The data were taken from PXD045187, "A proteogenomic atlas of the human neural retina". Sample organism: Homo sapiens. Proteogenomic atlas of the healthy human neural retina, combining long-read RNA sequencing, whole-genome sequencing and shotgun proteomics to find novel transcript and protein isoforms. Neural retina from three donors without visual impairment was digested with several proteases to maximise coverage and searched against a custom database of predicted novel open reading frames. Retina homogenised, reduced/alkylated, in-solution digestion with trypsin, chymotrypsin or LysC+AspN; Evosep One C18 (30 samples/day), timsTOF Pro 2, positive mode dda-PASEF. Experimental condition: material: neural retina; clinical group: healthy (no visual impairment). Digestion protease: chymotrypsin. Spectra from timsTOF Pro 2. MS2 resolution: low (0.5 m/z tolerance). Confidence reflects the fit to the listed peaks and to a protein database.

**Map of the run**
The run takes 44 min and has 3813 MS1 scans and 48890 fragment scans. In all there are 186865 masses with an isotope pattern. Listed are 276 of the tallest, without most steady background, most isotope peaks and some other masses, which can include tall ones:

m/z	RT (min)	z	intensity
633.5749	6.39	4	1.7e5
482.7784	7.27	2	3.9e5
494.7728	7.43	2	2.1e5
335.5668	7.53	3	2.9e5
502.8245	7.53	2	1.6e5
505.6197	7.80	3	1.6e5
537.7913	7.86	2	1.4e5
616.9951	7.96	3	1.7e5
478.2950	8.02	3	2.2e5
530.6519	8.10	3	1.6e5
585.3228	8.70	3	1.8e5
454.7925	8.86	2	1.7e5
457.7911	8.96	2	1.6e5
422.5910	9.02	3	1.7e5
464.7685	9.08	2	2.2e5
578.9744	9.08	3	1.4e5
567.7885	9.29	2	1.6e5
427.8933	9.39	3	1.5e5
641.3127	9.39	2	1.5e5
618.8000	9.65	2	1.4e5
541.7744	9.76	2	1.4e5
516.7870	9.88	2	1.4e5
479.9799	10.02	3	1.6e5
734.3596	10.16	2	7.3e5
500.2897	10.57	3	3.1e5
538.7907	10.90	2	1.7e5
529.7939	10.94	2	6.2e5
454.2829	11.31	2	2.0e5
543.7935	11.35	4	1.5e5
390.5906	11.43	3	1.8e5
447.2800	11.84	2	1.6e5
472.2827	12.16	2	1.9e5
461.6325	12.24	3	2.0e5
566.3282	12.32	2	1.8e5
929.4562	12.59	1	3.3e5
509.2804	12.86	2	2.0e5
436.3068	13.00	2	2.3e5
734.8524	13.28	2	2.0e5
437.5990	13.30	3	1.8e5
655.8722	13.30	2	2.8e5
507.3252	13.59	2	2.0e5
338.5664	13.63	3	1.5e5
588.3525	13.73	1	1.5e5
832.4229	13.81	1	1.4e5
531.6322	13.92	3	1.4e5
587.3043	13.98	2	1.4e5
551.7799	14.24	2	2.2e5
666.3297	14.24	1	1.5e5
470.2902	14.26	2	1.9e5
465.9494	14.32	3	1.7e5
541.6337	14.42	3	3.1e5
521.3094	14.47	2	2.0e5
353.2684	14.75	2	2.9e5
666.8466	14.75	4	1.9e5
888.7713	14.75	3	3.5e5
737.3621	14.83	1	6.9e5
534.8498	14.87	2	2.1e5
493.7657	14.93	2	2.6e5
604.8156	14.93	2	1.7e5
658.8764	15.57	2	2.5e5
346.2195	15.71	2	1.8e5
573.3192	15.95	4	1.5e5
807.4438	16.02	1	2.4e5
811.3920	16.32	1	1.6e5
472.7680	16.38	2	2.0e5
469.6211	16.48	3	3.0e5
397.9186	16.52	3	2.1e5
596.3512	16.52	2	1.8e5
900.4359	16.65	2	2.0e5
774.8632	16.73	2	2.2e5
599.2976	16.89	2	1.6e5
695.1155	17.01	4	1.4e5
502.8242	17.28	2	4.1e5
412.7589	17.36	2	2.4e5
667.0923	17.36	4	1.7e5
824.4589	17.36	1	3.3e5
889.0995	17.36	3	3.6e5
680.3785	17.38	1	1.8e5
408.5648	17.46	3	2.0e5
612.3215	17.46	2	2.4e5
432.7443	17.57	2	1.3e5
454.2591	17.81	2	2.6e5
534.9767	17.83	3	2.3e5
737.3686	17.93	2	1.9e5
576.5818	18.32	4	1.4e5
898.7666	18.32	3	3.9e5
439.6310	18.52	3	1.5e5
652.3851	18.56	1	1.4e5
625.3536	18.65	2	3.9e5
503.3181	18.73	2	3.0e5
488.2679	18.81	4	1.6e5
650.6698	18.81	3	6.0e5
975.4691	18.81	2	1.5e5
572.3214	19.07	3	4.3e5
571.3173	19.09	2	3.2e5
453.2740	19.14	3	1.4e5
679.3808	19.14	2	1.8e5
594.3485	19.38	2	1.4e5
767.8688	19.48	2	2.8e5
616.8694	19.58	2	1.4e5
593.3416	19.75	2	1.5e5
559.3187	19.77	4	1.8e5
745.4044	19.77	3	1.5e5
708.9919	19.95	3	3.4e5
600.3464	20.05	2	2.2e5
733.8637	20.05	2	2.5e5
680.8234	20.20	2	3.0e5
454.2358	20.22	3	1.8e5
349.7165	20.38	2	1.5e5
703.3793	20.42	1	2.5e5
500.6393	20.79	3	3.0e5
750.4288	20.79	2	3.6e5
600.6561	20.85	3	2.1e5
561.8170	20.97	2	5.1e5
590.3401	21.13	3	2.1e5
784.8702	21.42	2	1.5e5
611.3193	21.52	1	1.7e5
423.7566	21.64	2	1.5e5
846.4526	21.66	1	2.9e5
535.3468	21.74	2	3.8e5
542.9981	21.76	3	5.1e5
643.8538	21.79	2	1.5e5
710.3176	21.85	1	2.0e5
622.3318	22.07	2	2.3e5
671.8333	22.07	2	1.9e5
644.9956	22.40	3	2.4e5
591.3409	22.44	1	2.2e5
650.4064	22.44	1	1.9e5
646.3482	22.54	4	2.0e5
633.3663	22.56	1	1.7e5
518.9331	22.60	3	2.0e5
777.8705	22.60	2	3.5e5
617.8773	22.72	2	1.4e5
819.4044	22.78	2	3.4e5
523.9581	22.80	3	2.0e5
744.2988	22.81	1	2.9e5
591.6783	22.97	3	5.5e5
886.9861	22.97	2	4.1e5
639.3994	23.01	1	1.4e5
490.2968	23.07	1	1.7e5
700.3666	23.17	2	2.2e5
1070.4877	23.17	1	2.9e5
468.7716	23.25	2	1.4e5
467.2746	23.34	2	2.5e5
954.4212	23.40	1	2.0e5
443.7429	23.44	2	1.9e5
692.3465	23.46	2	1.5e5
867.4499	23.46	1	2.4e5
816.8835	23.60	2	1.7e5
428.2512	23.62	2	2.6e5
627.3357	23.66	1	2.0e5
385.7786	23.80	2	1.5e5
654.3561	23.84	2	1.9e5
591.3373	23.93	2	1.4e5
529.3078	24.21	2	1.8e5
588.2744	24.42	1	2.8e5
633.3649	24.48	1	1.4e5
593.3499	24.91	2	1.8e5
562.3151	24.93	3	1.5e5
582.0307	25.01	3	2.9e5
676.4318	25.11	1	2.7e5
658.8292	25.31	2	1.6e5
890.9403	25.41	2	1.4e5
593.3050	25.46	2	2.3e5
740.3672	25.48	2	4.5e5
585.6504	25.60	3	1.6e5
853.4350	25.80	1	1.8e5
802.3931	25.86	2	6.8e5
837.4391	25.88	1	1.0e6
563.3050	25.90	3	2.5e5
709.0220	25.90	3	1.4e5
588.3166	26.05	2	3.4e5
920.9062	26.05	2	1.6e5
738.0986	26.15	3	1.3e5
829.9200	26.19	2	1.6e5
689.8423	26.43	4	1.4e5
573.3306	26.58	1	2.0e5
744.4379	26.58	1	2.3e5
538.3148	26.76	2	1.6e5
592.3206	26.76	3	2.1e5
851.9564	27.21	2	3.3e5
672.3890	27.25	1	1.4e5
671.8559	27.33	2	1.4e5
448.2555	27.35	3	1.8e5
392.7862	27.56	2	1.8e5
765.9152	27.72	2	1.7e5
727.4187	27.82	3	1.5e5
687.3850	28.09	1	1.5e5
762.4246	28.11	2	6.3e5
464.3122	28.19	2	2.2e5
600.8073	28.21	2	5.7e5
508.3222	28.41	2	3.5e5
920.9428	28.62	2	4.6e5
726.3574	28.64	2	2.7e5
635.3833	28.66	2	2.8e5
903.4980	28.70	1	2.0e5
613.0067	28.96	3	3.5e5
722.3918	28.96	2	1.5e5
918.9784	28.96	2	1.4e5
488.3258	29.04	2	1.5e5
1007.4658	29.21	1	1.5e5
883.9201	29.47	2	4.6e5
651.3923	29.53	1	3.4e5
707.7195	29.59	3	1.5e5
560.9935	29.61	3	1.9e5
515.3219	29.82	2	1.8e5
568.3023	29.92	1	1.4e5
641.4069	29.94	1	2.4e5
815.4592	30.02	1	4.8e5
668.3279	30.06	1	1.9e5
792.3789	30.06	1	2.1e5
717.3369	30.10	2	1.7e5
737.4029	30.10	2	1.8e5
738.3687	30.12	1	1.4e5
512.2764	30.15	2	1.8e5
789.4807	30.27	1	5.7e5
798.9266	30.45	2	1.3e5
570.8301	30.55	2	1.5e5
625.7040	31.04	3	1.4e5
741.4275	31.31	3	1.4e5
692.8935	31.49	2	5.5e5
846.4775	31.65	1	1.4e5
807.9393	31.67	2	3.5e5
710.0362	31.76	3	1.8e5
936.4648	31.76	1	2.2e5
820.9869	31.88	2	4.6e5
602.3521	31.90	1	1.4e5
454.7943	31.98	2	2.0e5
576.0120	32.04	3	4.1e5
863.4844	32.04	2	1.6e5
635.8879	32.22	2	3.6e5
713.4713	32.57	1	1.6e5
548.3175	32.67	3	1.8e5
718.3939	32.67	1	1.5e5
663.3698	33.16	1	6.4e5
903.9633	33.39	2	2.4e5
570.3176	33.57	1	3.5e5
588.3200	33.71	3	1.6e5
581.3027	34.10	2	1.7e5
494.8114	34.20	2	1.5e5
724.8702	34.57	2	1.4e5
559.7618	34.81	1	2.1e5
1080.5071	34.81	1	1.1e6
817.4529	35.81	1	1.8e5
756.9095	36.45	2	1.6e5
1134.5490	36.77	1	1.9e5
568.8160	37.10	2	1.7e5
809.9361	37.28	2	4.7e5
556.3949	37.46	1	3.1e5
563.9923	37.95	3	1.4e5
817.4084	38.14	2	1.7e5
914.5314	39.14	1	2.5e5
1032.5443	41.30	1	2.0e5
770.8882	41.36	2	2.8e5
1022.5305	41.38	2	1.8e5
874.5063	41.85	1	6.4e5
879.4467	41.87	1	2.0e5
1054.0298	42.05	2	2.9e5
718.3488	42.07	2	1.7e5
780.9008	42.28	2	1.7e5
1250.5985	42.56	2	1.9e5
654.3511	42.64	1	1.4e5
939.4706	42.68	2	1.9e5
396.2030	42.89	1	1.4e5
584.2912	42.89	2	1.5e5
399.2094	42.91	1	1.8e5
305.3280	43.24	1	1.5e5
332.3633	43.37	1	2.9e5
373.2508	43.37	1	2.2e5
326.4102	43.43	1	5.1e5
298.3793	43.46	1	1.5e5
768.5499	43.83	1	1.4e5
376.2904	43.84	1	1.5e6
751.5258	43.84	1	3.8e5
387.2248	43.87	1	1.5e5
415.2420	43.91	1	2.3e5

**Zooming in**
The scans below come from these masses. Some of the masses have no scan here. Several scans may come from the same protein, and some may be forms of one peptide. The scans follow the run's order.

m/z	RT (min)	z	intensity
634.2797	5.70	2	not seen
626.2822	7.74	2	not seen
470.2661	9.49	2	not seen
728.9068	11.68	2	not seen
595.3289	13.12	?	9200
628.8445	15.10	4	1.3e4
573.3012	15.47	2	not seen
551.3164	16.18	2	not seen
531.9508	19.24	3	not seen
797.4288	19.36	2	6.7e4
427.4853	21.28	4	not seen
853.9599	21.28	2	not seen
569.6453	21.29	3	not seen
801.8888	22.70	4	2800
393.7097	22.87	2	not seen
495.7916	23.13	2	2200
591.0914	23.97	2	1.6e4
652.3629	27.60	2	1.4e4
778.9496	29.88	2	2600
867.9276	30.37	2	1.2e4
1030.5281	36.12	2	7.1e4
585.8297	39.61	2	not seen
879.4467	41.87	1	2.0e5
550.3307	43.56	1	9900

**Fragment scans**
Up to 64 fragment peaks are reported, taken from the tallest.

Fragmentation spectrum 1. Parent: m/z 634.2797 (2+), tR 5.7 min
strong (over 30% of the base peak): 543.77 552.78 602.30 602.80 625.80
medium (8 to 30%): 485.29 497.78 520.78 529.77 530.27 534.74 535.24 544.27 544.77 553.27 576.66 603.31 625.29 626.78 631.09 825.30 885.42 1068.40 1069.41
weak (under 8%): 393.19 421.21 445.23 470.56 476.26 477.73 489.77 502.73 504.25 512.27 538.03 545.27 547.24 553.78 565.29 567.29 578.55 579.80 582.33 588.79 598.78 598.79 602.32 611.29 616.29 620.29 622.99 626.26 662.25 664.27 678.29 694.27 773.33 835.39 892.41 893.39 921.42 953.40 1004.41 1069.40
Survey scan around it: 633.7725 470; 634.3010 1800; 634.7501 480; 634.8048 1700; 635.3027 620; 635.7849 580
Fragment assignments: 547.24 y5, 678.29 y6 +M, 825.30 y7 +M(ox), 953.40 y8 +K, 1068.40 y9 +D, 835.39 b7, 892.41 b8 +G, 543.77 b10(2+) +GH, 530.27 y5-NH3, 625.29 parent-H2O(2+)
Candidate: AKDKM(ox)MNGGHY
P(correct): 50%
Runners-up: AKDKMM(ox)NGGHY (confidence 50%)
Localization is not certain.
From: Parkinson disease protein 7 (PARK7, Q99497)

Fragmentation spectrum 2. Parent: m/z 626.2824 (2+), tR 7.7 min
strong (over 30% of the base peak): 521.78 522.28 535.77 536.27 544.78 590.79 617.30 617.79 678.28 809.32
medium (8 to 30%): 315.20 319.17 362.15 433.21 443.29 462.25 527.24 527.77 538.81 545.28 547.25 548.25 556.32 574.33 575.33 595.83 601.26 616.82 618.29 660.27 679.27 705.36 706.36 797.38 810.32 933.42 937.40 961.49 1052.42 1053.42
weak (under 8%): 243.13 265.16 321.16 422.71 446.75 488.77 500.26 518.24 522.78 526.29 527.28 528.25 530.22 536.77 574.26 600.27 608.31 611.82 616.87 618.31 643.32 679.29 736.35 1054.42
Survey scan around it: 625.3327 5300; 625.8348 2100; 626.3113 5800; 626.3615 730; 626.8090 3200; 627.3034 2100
Fragment assignments: 319.17 y2 +HY, 433.21 y4 +GG, 547.25 y5 +N, 678.28 y6 +M, 809.32 y7 +M, 937.40 y8 +K, 1052.42 y9 +D, 590.79 y10(2+) +K, 315.20 b3 +AKD, 443.29 b4 +K, 574.33 b5 +M, 705.36 b6 +M, 933.42 b9 +NGG, 535.77 b10(2+) +H, 530.22 y5-NH3, 660.27 y6-H2O, 556.32 b5-H2O, 617.30 parent-H2O(2+), 548.25 y5+i, 575.33 b5+i, 679.27 y6+i, 810.32 y7+i, 1053.42 y9+i
Candidate: AKDKMMNGGHY
P(correct): 99%
From: Parkinson disease protein 7 (PARK7, Q99497)

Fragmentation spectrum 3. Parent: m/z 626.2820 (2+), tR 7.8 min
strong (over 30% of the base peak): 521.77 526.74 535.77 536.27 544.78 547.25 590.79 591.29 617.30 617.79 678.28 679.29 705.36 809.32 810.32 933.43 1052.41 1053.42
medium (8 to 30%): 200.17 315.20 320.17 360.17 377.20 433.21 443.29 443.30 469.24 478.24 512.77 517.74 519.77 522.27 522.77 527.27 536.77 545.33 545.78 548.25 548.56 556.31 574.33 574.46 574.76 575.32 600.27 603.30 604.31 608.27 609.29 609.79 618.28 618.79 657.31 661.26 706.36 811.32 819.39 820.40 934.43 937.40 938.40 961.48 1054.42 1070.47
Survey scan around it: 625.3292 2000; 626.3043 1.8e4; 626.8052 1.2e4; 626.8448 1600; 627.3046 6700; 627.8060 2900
Same precursor as scan 2 and at about the same time. The peaks in common include that scan's b10(2+), y4, y5, y6, y7, y8, y9 and y10(2+).
Fragment assignments: 433.21 y4, 547.25 y5 +N, 678.28 y6 +M, 809.32 y7 +M, 937.40 y8 +K, 469.24 y8(2+), 1052.41 y9 +D, 526.74 y9(2+), 590.79 y10(2+) +K, 200.17 b2 +AK, 315.20 b3 +D, 443.30 b4 +K, 574.33 b5 +M, 705.36 b6 +M, 819.39 b7 +N, 933.43 b9 +GG, 1070.47 b10 +H, 535.77 b10(2+), 661.26 y6-NH3, 556.31 b5-H2O, 617.30 parent-H2O(2+), 548.25 y5+i, 679.29 y6+i, 706.36 b6+i, 810.32 y7+i, 934.43 b9+i
Candidate: AKDKMMNGGHY
P(correct): 99%
From: Parkinson disease protein 7 (PARK7, Q99497)

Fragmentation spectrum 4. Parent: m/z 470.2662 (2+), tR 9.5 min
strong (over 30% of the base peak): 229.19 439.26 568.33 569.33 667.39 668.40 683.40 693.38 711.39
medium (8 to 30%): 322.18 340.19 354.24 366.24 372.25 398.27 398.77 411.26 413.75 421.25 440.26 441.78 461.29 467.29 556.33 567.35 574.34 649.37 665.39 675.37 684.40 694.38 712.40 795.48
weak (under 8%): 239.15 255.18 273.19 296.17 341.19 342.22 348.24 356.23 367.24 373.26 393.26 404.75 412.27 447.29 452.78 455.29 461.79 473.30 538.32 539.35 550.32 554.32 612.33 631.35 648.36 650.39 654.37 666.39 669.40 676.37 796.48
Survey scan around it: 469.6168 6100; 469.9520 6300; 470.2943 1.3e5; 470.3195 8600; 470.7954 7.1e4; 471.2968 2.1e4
Fragment assignments: 229.19 y2 +PL, 366.24 y3 +H, 467.29 y4 +T, 568.33 y5 +T, 667.39 y6 +V, 795.48 y7 +K, 398.27 y7(2+), 441.78 y8(2+) +S, 273.19 b3 +GSK, 372.25 b4 +V, 473.30 b5 +T, 574.34 b6 +T, 711.39 b7 +H, 348.24 y3-H2O, 550.32 y5-H2O, 649.37 y6-H2O, 255.18 b3-H2O, 354.24 b4-H2O, 455.29 b5-H2O, 556.33 b6-H2O, 693.38 b7-H2O, 461.29 parent-H2O(2+), 367.24 y3+i, 373.26 b4+i, 569.33 y5+i, 650.39 y6-H2O+i, 668.40 y6+i, 712.40 b7+i, 796.48 y7+i
Candidate: GSKVTTHPL
P(correct): 99%
From: Parkinson disease protein 7 (PARK7, Q99497)

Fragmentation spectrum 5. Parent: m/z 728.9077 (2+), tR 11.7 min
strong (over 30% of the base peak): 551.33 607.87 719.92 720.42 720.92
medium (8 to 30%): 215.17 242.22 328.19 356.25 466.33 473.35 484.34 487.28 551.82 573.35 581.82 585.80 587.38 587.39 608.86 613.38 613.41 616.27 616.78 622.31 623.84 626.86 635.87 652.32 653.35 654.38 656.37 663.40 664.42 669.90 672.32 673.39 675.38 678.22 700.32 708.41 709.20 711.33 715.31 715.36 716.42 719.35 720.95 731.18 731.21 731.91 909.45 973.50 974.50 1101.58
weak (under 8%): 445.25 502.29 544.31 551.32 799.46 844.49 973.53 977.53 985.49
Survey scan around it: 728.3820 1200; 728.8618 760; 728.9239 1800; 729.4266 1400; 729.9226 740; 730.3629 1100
Fragment assignments: 473.35 y4, 587.39 y5 +N, 716.42 y6 +E, 844.49 y7 +Q, 973.50 y8 +E, 487.28 y8(2+), 1101.58 y9 +K, 551.33 y9(2+), 607.87 y10(2+) +L, 664.42 y11(2+) +I, 356.25 b3 +EIL, 484.34 b4 +K, 613.41 b5 +E, 466.33 b4-H2O, 215.17 a2, 328.19 a3, 719.92 parent-H2O(2+)
Candidate: EILKEQENRKGL
P(correct): 99%
From: Parkinson disease protein 7 (PARK7, Q99497)

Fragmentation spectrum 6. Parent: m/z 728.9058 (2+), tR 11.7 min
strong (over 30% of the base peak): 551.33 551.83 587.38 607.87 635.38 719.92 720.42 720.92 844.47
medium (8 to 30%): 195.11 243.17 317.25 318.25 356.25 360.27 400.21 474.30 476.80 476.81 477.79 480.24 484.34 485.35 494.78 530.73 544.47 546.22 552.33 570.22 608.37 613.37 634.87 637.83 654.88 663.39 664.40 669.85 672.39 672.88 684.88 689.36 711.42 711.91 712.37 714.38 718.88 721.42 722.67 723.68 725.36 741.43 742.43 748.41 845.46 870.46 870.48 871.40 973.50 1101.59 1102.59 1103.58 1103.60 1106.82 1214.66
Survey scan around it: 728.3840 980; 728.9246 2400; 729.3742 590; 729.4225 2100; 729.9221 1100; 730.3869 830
Same precursor as scan 5 and at about the same time. Shared peaks include scan 5's b4, b5, y5, y7, y8, y9, y9(2+) and y10(2+).
Fragment assignments: 317.25 y3 +KGL, 587.38 y5 +NR, 844.47 y7 +QE, 973.50 y8 +E, 1101.59 y9 +K, 551.33 y9(2+), 1214.66 y10 +L, 607.87 y10(2+), 243.17 b2 +EI, 356.25 b3 +L, 484.34 b4 +K, 613.37 b5 +E, 741.43 b6 +Q, 870.46 b7 +E, 719.92 parent-H2O(2+), 845.46 y7+i, 1102.59 y9+i
Candidate: EILKEQENRKGL
P(correct): 99%
From: Parkinson disease protein 7 (PARK7, Q99497)

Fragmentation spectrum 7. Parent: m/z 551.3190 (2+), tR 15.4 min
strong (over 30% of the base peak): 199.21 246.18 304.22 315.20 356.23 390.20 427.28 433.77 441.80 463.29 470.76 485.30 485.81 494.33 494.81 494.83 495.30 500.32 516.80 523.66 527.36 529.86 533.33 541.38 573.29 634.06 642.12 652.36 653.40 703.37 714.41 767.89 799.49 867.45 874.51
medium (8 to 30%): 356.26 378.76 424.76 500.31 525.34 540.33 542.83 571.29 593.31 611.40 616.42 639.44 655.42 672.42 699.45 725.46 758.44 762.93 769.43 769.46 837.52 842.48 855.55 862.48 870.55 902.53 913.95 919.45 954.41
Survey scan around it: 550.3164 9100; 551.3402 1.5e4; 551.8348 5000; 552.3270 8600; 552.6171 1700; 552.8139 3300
Fragment assignments: no ion series assigned
Candidate: no confident match

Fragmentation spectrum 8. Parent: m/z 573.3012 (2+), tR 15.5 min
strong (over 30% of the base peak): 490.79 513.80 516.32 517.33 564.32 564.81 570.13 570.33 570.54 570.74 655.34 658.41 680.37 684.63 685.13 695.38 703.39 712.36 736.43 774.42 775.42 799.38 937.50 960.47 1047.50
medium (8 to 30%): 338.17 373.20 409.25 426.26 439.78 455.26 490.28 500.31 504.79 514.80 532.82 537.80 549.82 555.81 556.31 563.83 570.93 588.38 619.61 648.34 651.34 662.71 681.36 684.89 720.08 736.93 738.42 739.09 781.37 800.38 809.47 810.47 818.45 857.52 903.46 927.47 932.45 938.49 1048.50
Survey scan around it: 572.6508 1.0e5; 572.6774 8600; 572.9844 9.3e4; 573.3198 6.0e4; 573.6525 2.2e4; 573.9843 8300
Fragment assignments: 695.38 y7, 937.50 y9 +EI, 537.80 y10(2+) +H, 338.17 b3 +AHE, 655.34 b6 +IGF, 712.36 b7 +G, 799.38 b8 +S, 927.47 b9 +K, 513.80 b10(2+) +V, 490.28 b5-H2O, 781.37 b8-H2O, 564.32 parent-H2O(2+), 800.38 b8+i, 938.49 y9+i
Candidate: AHEIGFGSKVT
P(correct): 99%
From: Parkinson disease protein 7 (PARK7, Q99497)

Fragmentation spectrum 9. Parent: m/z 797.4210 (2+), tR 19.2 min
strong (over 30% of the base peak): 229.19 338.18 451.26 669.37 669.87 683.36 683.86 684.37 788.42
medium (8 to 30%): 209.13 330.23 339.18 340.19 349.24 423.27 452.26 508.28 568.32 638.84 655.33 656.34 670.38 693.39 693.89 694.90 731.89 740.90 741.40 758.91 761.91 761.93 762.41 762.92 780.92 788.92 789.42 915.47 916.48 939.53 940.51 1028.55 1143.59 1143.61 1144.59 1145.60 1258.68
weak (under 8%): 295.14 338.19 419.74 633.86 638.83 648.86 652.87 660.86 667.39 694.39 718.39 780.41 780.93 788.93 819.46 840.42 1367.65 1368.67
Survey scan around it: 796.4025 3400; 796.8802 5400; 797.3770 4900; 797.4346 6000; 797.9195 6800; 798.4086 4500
Against scan 8, the neutral mass is about 448.24 Da heavier. The peaks in common include scan 8's b3 and b6. Shifted by that mass, divided by the ion's charge: scan 8's y7 to 1143.61 (y11 here), y10(2+) to 761.91 (y14(2+) here).
Fragment assignments: 229.19 y2 +PL, 568.32 y5 +TTH, 667.39 y6 +V, 939.53 y9 +GSK, 1143.61 y11 +GF, 693.39 y13(2+) +EI, 761.91 y14(2+) +H, 209.13 b2 +AH, 338.18 b3 +E, 451.26 b4 +I, 508.28 b5 +G, 655.33 b6 +F, 683.36 b13(2+), 731.89 b14(2+) +P, 349.24 y3-NH3, 1367.65 y13-H2O, 423.27 a4, 788.42 parent-H2O(2+), 940.51 y9+i
Candidate: AHEIGFGSKVTTHPL
P(correct): 99%
From: Parkinson disease protein 7 (PARK7, Q99497)

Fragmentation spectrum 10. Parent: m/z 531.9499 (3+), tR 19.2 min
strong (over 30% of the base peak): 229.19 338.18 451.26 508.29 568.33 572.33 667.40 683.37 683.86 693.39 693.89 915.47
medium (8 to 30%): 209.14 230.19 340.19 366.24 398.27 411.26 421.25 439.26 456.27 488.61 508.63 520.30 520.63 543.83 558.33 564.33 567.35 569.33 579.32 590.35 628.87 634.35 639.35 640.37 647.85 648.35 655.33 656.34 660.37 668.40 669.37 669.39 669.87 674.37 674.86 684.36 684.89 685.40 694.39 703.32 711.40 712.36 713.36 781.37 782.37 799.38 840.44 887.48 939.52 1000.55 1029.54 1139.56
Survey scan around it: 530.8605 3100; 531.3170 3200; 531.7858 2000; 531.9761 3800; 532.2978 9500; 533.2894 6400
The same neutral mass as scan 9, in a different charge state and at about the same time. Recurring here: scan 9's b5, b6, b13(2+), y2, y5, y6, y9 and y13(2+).
Fragment assignments: 229.19 y2 +PL, 366.24 y3 +H, 568.33 y5 +TT, 667.40 y6 +V, 398.27 y7(2+) +K, 939.52 y9 +GS, 543.83 y10(2+) +F, 572.33 y11(2+) +G, 628.87 y12(2+) +I, 693.39 y13(2+) +E, 508.63 y14(3+) +H, 209.14 b2 +AH, 338.18 b3 +E, 451.26 b4 +I, 508.29 b5 +G, 655.33 b6 +F, 799.38 b8 +GS, 564.33 b11(2+) +KVT, 683.37 b13(2+) +TH, 781.37 b8-H2O, 674.37 b13-H2O(2+), 569.33 y5+i, 668.40 y6+i
Candidate: AHEIGFGSKVTTHPL
P(correct): 99%
From: Parkinson disease protein 7 (PARK7, Q99497)

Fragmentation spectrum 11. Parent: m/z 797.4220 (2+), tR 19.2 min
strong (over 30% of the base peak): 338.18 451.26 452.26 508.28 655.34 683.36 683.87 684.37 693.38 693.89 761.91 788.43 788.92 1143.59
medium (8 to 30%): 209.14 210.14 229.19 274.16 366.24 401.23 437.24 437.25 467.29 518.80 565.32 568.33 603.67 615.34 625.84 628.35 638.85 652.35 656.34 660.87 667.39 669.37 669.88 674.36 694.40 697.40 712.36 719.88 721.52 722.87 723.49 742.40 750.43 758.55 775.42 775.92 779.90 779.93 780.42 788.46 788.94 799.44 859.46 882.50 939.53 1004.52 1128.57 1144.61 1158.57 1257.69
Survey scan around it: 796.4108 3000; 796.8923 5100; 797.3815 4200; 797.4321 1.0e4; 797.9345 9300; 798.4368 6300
Same neutral mass as scan 10, in a different charge state and at about the same time. Shared peaks include scan 10's b8, b13(2+), y2, y3, y5, y6, y9 and y13(2+).
Fragment assignments: 229.19 y2 +PL, 366.24 y3 +H, 467.29 y4 +T, 568.33 y5 +T, 667.39 y6 +V, 882.50 y8 +SK, 939.53 y9 +G, 1143.59 y11 +GF, 693.38 y13(2+) +EI, 761.91 y14(2+) +H, 209.14 b2 +AH, 338.18 b3 +E, 451.26 b4 +I, 508.28 b5 +G, 655.34 b6 +F, 712.36 b7 +G, 799.44 b8 +S, 683.36 b13(2+), 788.43 parent-H2O(2+), 656.34 b6+i, 1144.61 y11+i
Candidate: AHEIGFGSKVTTHPL
P(correct): 99%
From: Parkinson disease protein 7 (PARK7, Q99497)

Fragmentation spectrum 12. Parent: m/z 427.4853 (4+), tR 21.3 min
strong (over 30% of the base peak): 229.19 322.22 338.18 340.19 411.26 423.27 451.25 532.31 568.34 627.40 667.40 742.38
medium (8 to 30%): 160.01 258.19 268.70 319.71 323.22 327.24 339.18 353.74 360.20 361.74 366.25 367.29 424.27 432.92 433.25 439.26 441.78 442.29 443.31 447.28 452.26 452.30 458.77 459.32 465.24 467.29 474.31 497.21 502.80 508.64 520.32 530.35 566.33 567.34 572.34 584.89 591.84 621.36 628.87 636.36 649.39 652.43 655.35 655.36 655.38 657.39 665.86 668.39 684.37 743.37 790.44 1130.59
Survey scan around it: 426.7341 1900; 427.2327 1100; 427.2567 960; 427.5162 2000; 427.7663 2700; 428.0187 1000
Relative to scan 11, the neutral mass is about 113.08 Da heavier. The peaks in common include that scan's y2, y3, y4, y5 and y6. Moved by the same mass: that scan's b2 to 322.22 (b3 here), b3 to 451.25 (b4 here), b5 to 621.36 (b6 here).
Fragment assignments: 229.19 y2 +PL, 366.25 y3 +H, 467.29 y4 +T, 568.34 y5 +T, 667.40 y6 +V, 441.78 y8(2+) +SK, 572.34 y11(2+) +GFG, 628.87 y12(2+) +I, 508.64 y14(3+) +HE, 532.31 y15(3+) +A, 322.22 b3 +LAH, 451.25 b4 +E, 621.36 b6 +IG, 649.39 y6-H2O, 452.26 b4+i, 668.39 y6+i
Candidate: LAHEIGFGSKVTTHPL
P(correct): 99%
From: Parkinson disease protein 7 (PARK7, Q99497)

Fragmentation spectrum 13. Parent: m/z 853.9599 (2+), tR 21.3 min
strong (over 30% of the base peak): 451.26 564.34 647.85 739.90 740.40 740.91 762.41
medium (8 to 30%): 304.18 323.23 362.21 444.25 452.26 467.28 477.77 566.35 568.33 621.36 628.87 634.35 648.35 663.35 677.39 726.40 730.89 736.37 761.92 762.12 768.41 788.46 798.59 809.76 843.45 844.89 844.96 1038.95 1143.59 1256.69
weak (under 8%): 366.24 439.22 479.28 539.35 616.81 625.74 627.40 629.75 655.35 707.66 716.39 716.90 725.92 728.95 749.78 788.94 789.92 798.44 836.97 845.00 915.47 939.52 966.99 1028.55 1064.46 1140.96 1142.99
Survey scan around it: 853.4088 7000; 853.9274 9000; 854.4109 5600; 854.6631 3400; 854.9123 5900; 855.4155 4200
Same neutral mass as scan 12, at another charge and at about the same time. Recurring here: scan 12's b4, b6, y3, y4, y5 and y12(2+).
Fragment assignments: 366.24 y3 +HPL, 467.28 y4 +T, 568.33 y5 +T, 939.52 y9, 1143.59 y11 +GF, 1256.69 y12 +I, 628.87 y12(2+), 761.92 y14(2+) +HE, 451.26 b4, 564.34 b5 +I, 621.36 b6 +G, 768.41 b7 +F, 739.90 b14(2+), 304.18 b3-H2O, 788.46 b15(2+) or y15-H2O(2+), 844.96 parent-H2O(2+), 452.26 b4+i
Candidate: LAHEIGFGSKVTTHPL
P(correct): 99%
From: Parkinson disease protein 7 (PARK7, Q99497)

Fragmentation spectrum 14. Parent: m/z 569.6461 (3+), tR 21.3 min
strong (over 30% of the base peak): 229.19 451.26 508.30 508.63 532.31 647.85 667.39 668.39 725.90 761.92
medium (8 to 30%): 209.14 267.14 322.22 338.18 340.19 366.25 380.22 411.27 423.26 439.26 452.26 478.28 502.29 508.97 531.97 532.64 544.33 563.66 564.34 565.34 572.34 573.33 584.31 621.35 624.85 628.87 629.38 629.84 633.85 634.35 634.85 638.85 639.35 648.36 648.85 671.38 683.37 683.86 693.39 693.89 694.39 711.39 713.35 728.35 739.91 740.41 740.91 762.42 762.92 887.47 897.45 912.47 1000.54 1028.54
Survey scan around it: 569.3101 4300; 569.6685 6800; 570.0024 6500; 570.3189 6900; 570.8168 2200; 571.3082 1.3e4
The same neutral mass as scan 12, at another charge and at about the same time. The peaks in common include scan 12's b6, y2, y3, y6, y11(2+), y12(2+), y14(3+) and y15(3+).
Fragment assignments: 229.19 y2 +PL, 366.25 y3 +H, 667.39 y6 +VTT, 572.34 y11(2+), 628.87 y12(2+) +I, 693.39 y13(2+) +E, 761.92 y14(2+) +H, 508.30 y14(3+), 532.31 y15(3+) +A, 322.22 b3 +LAH, 451.26 b4 +E, 564.34 b5 +I, 621.35 b6 +G, 912.47 b9 +FGS, 671.38 b13(2+), 739.91 b14(2+) +H, 452.26 b4+i, 565.34 b5+i
Candidate: LAHEIGFGSKVTTHPL
P(correct): 99%
From: Parkinson disease protein 7 (PARK7, Q99497)

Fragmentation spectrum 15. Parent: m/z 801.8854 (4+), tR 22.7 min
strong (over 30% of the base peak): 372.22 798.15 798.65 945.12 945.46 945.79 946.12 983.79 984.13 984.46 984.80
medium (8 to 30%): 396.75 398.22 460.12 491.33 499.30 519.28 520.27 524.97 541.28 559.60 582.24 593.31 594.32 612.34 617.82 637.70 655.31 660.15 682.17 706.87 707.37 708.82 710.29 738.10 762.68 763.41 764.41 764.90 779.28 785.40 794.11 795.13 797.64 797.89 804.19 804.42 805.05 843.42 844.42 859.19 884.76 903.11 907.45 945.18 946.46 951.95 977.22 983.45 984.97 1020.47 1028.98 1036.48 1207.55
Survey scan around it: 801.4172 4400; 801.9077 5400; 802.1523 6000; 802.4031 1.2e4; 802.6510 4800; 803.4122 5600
Fragment assignments: 593.31 y5, 907.45 y8 +DAK, 1036.48 y9 +E, 945.12 y25(3+), 983.79 y26(3+) +D, 372.22 b4, 706.87 b13(2+), 763.41 b14(2+) +I, 843.42 b15(2+) +C(cam), 797.64 parent-H2O(4+)
Candidate: AGKDPVQC(cam)SRDVVIC(cam)PDASLEDAKKEGPY
P(correct): 90%
From: Parkinson disease protein 7 (PARK7, Q99497)

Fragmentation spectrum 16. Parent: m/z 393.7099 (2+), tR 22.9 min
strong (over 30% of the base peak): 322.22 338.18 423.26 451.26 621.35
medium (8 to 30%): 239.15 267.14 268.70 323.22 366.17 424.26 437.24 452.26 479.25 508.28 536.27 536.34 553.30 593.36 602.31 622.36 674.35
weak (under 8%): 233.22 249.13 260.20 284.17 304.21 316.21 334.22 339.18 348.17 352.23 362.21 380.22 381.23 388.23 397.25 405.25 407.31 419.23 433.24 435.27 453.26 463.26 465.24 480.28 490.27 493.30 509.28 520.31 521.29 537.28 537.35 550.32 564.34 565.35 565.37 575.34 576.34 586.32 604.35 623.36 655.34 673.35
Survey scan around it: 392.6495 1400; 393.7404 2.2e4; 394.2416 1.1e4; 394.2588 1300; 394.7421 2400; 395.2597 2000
Compared with scan 13, this peptide measures about 920.50 Da lighter. The peaks in common include scan 13's b4, b5 and b6.
Fragment assignments: 465.24 y4, 602.31 y5 +H, 673.35 y6 +A, 322.22 b3 +LAH, 451.26 b4 +E, 564.34 b5 +I, 621.35 b6 +G, 655.34 y6-H2O, 304.21 b3-H2O, 433.24 b4-H2O, 452.26 b4+i, 622.36 b6+i
Candidate: LAHEIGF
P(correct): 99%
From: Parkinson disease protein 7 (PARK7, Q99497)

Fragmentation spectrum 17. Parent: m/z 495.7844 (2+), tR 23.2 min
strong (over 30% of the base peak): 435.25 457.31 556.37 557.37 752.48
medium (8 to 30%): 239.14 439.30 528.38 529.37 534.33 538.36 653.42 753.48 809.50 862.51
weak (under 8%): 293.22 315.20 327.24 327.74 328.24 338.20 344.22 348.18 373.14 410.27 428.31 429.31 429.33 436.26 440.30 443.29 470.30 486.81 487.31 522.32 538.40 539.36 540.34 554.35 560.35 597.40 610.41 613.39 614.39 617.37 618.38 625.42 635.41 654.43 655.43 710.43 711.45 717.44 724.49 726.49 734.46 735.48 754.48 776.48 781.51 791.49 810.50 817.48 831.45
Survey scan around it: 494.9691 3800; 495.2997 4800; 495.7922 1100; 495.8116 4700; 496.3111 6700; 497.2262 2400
Fragment assignments: 239.14 y2 +GY, 338.20 y3 +V, 435.25 y4 +P, 534.33 y5 +V, 862.51 y8 +SKL, 344.22 b4, 457.31 b5 +L, 556.37 b6 +V, 653.42 b7 +P, 752.48 b8 +V, 809.50 b9 +G, 327.24 b4-NH3, 439.30 b5-H2O, 538.36 b6-H2O, 635.41 b7-H2O, 734.46 b8-H2O, 735.48 b8-NH3, 791.49 b9-H2O, 429.31 a5, 528.38 a6, 436.26 y4+i, 557.37 b6+i, 654.43 b7+i, 753.48 b8+i, 810.50 b9+i
Candidate: GASKLVPVGY
P(correct): 99%
From: Elongation factor 1-delta (EEF1D, P29692)

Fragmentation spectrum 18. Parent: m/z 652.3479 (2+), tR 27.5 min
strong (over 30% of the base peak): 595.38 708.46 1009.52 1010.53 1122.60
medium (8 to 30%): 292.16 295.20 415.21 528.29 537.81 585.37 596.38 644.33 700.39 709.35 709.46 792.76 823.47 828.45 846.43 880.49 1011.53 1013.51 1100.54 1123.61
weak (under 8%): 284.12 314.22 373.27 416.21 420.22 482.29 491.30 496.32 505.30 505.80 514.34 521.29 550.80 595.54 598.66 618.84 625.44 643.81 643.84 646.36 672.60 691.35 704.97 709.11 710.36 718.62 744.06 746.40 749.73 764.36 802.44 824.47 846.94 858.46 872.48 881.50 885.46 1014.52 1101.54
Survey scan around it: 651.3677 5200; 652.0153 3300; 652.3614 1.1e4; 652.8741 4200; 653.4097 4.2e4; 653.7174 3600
Fragment assignments: 295.20 y2 +LY, 709.35 y6, 314.22 b3 +KGQ, 482.29 b5 +PA, 595.38 b6 +I, 708.46 b7 +I, 823.47 b8 +D, 880.49 b9 +G, 1009.52 b10 +E, 1122.60 b11 +L, 1100.54 y10-H2O, 644.33 parent-NH3(2+), 824.47 b8+i, 881.50 b9+i, 1010.53 b10+i, 1123.61 b11+i
Candidate: KGQPAIIDGELY
P(correct): 99%
From: Nuclear migration protein nudC (NUDC, Q9Y266)

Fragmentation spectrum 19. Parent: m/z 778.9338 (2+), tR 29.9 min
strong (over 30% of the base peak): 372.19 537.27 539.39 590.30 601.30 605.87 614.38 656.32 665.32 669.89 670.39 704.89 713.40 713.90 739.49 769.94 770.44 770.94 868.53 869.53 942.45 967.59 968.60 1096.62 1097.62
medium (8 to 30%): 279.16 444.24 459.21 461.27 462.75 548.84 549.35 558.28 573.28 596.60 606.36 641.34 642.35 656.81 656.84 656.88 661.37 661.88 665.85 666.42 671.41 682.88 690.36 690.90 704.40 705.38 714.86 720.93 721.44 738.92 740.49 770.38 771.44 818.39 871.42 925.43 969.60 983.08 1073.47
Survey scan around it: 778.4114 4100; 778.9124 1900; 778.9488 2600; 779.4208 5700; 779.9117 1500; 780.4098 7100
Fragment assignments: 461.27 y4, 590.30 y5 +E, 818.39 y7 +EV, 539.39 b5, 739.49 b7 +SL, 868.53 b8 +E, 967.59 b9 +V, 1096.62 b10 +E, 548.84 b10(2+), 605.87 b11(2+) +N, 669.89 b12(2+) +Q, 713.40 b13(2+) +S, 444.24 y4-NH3, 573.28 y5-NH3, 721.44 b7-H2O, 769.94 parent-H2O(2+), 740.49 b7+i, 869.53 b8+i, 968.60 b9+i
Candidate: VVRIASLEVENQSL
P(correct): 99%
From: Elongation factor 1-delta (EEF1D, P29692)

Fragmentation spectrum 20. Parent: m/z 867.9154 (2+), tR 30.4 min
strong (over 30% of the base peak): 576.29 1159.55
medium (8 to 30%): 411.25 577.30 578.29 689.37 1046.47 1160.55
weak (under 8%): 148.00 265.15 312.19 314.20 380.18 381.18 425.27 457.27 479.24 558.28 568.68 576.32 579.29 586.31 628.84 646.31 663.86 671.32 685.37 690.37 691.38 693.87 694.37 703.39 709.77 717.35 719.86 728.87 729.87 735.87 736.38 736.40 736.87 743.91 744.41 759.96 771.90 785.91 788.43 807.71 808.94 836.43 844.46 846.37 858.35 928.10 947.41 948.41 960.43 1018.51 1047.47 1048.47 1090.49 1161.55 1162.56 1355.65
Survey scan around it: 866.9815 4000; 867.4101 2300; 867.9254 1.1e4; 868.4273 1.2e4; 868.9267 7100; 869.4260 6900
Fragment assignments: 265.15 y2 +VM(ox), 380.18 y3 +D, 479.24 y4 +V, 576.29 y5 +P, 689.37 y6 +I, 788.43 y7 +V, 457.27 b5, 586.31 b6 +E, 717.35 b7 +M, 846.37 b8 +E, 947.41 b9 +T, 1046.47 b10 +V, 1159.55 b11 +I, 1355.65 b13 +PV, 735.87 b14(2+) +D, 381.18 y3+i, 690.37 y6+i, 948.41 b9+i, 1047.47 b10+i, 1160.55 b11+i
Candidate: AKGAEEMETVIPVDVM(ox)
P(correct): 99%
From: Parkinson disease protein 7 (PARK7, Q99497)

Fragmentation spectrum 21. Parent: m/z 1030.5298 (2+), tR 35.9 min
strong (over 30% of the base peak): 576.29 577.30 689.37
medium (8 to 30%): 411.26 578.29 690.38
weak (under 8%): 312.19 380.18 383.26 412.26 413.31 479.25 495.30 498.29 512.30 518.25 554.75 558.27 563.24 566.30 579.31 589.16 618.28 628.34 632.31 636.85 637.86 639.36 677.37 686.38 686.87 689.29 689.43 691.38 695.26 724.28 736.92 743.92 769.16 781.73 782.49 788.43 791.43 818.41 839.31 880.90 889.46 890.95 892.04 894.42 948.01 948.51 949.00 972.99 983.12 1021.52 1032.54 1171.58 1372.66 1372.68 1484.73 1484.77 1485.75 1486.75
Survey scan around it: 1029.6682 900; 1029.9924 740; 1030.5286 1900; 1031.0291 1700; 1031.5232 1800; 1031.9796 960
Compared with scan 20, the neutral mass is about 325.23 Da heavier. Recurring here: scan 20's y3, y5, y6 and y7. Shifted by that mass: scan 20's b8 to 1171.58 (b11 here), b11 to 1484.73 (b14 here).
Fragment assignments: 380.18 y3 +DVM(ox), 576.29 y5 +PV, 689.37 y6 +I, 788.43 y7 +V, 1171.58 b11, 636.85 b12(2+) +T, 686.38 b13(2+) +V, 1484.73 b14 +I, 948.01 b18(2+), 677.37 b13-H2O(2+), 577.30 y5+i
Candidate: VILAKGAEEMETVIPVDVM(ox)
P(correct): 90%
From: Parkinson disease protein 7 (PARK7, Q99497)

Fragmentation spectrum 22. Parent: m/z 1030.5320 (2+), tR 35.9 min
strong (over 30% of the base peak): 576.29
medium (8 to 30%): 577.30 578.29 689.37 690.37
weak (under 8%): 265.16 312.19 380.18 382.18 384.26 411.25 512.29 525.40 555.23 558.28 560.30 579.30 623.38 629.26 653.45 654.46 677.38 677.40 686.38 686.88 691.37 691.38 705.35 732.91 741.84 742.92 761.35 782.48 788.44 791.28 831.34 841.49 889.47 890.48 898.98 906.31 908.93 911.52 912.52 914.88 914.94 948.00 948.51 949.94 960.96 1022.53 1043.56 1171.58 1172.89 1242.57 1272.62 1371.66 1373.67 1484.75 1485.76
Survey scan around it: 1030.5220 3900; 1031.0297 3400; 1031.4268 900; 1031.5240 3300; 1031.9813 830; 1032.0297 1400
Same precursor as scan 21 and at about the same time. Shared peaks include scan 21's b11, b13(2+), b14, b18(2+), y3, y5 and y6.
Fragment assignments: 265.16 y2 +VM(ox), 380.18 y3 +D, 576.29 y5 +PV, 689.37 y6 +I, 911.52 b9, 1171.58 b11 +ME, 686.38 b13(2+) +TV, 1484.75 b14 +I, 948.00 b18(2+), 558.28 y5-H2O, 677.38 b13-H2O(2+), 577.30 y5+i, 690.37 y6+i, 912.52 b9+i, 1485.76 b14+i
Candidate: VILAKGAEEMETVIPVDVM(ox)
P(correct): 99%
From: Parkinson disease protein 7 (PARK7, Q99497)

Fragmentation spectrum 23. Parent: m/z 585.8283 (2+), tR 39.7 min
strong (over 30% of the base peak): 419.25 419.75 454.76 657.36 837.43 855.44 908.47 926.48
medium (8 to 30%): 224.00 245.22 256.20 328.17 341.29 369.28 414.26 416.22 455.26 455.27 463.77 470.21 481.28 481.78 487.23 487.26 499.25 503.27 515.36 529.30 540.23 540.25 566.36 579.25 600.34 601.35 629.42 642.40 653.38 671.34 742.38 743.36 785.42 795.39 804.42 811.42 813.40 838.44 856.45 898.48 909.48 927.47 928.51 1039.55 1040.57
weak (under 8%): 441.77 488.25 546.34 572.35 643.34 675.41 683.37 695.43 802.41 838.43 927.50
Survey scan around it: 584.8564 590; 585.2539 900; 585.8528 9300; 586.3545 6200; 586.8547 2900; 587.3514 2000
Fragment assignments: 245.22 y2 +LL, 642.40 y7, 802.41 y8 +C(cam), 256.20 b3 +IAA, 369.28 b4 +I, 529.30 b5 +C(cam), 600.34 b6 +A, 657.36 b7 +G, 855.44 b9 +PT, 926.48 b10 +A, 1039.55 b11 +L, 837.43 b9-H2O, 908.47 b10-H2O, 341.29 a4, 572.35 a6, 856.45 b9+i, 909.48 b10-H2O+i, 927.47 b10+i, 1040.57 b11+i
Candidate: IAAIC(cam)AGPTALL
P(correct): 98%
From: Parkinson disease protein 7 (PARK7, Q99497)

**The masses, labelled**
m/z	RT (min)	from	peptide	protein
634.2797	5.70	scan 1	AKDKM(ox)MNGGHY (site uncertain)	PARK7
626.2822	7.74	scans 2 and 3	AKDKMMNGGHY	PARK7
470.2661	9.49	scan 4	GSKVTTHPL	PARK7
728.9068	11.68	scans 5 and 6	EILKEQENRKGL	PARK7
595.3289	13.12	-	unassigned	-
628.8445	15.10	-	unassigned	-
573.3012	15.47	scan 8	AHEIGFGSKVT	PARK7
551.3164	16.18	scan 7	unassigned	-
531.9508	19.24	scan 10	AHEIGFGSKVTTHPL	PARK7
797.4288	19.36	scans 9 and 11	AHEIGFGSKVTTHPL	PARK7
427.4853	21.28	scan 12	LAHEIGFGSKVTTHPL	PARK7
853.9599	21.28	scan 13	LAHEIGFGSKVTTHPL	PARK7
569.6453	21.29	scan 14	LAHEIGFGSKVTTHPL	PARK7
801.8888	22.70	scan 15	AGKDPVQC(cam)SRDVVIC(cam)PDASLEDAKKEGPY	PARK7
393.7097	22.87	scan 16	LAHEIGF	PARK7
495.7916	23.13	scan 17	GASKLVPVGY	EEF1D
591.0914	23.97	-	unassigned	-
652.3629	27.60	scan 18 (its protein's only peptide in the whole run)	KGQPAIIDGELY	NUDC (rests on one peptide)
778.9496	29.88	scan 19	VVRIASLEVENQSL	EEF1D
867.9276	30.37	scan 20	AKGAEEMETVIPVDVM(ox)	PARK7
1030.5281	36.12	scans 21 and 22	VILAKGAEEMETVIPVDVM(ox)	PARK7
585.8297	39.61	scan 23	IAAIC(cam)AGPTALL	PARK7
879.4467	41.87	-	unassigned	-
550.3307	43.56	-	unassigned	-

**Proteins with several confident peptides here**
- Scans 1, 2, 3, 4, 5, 6, 8, 9, 10, 11, 12, 13, 14, 15, 16, 20, 21, 22 and 23: 11 peptides of Parkinson disease protein 7 (PARK7, Q99497). These scans cover residues 8-26, 39-67 and 90-139 of its 189 residues.
- Scans 17 and 19: 2 peptides of Elongation factor 1-delta (EEF1D, P29692). These scans cover residues 81-94 and 229-238 of its 281 residues.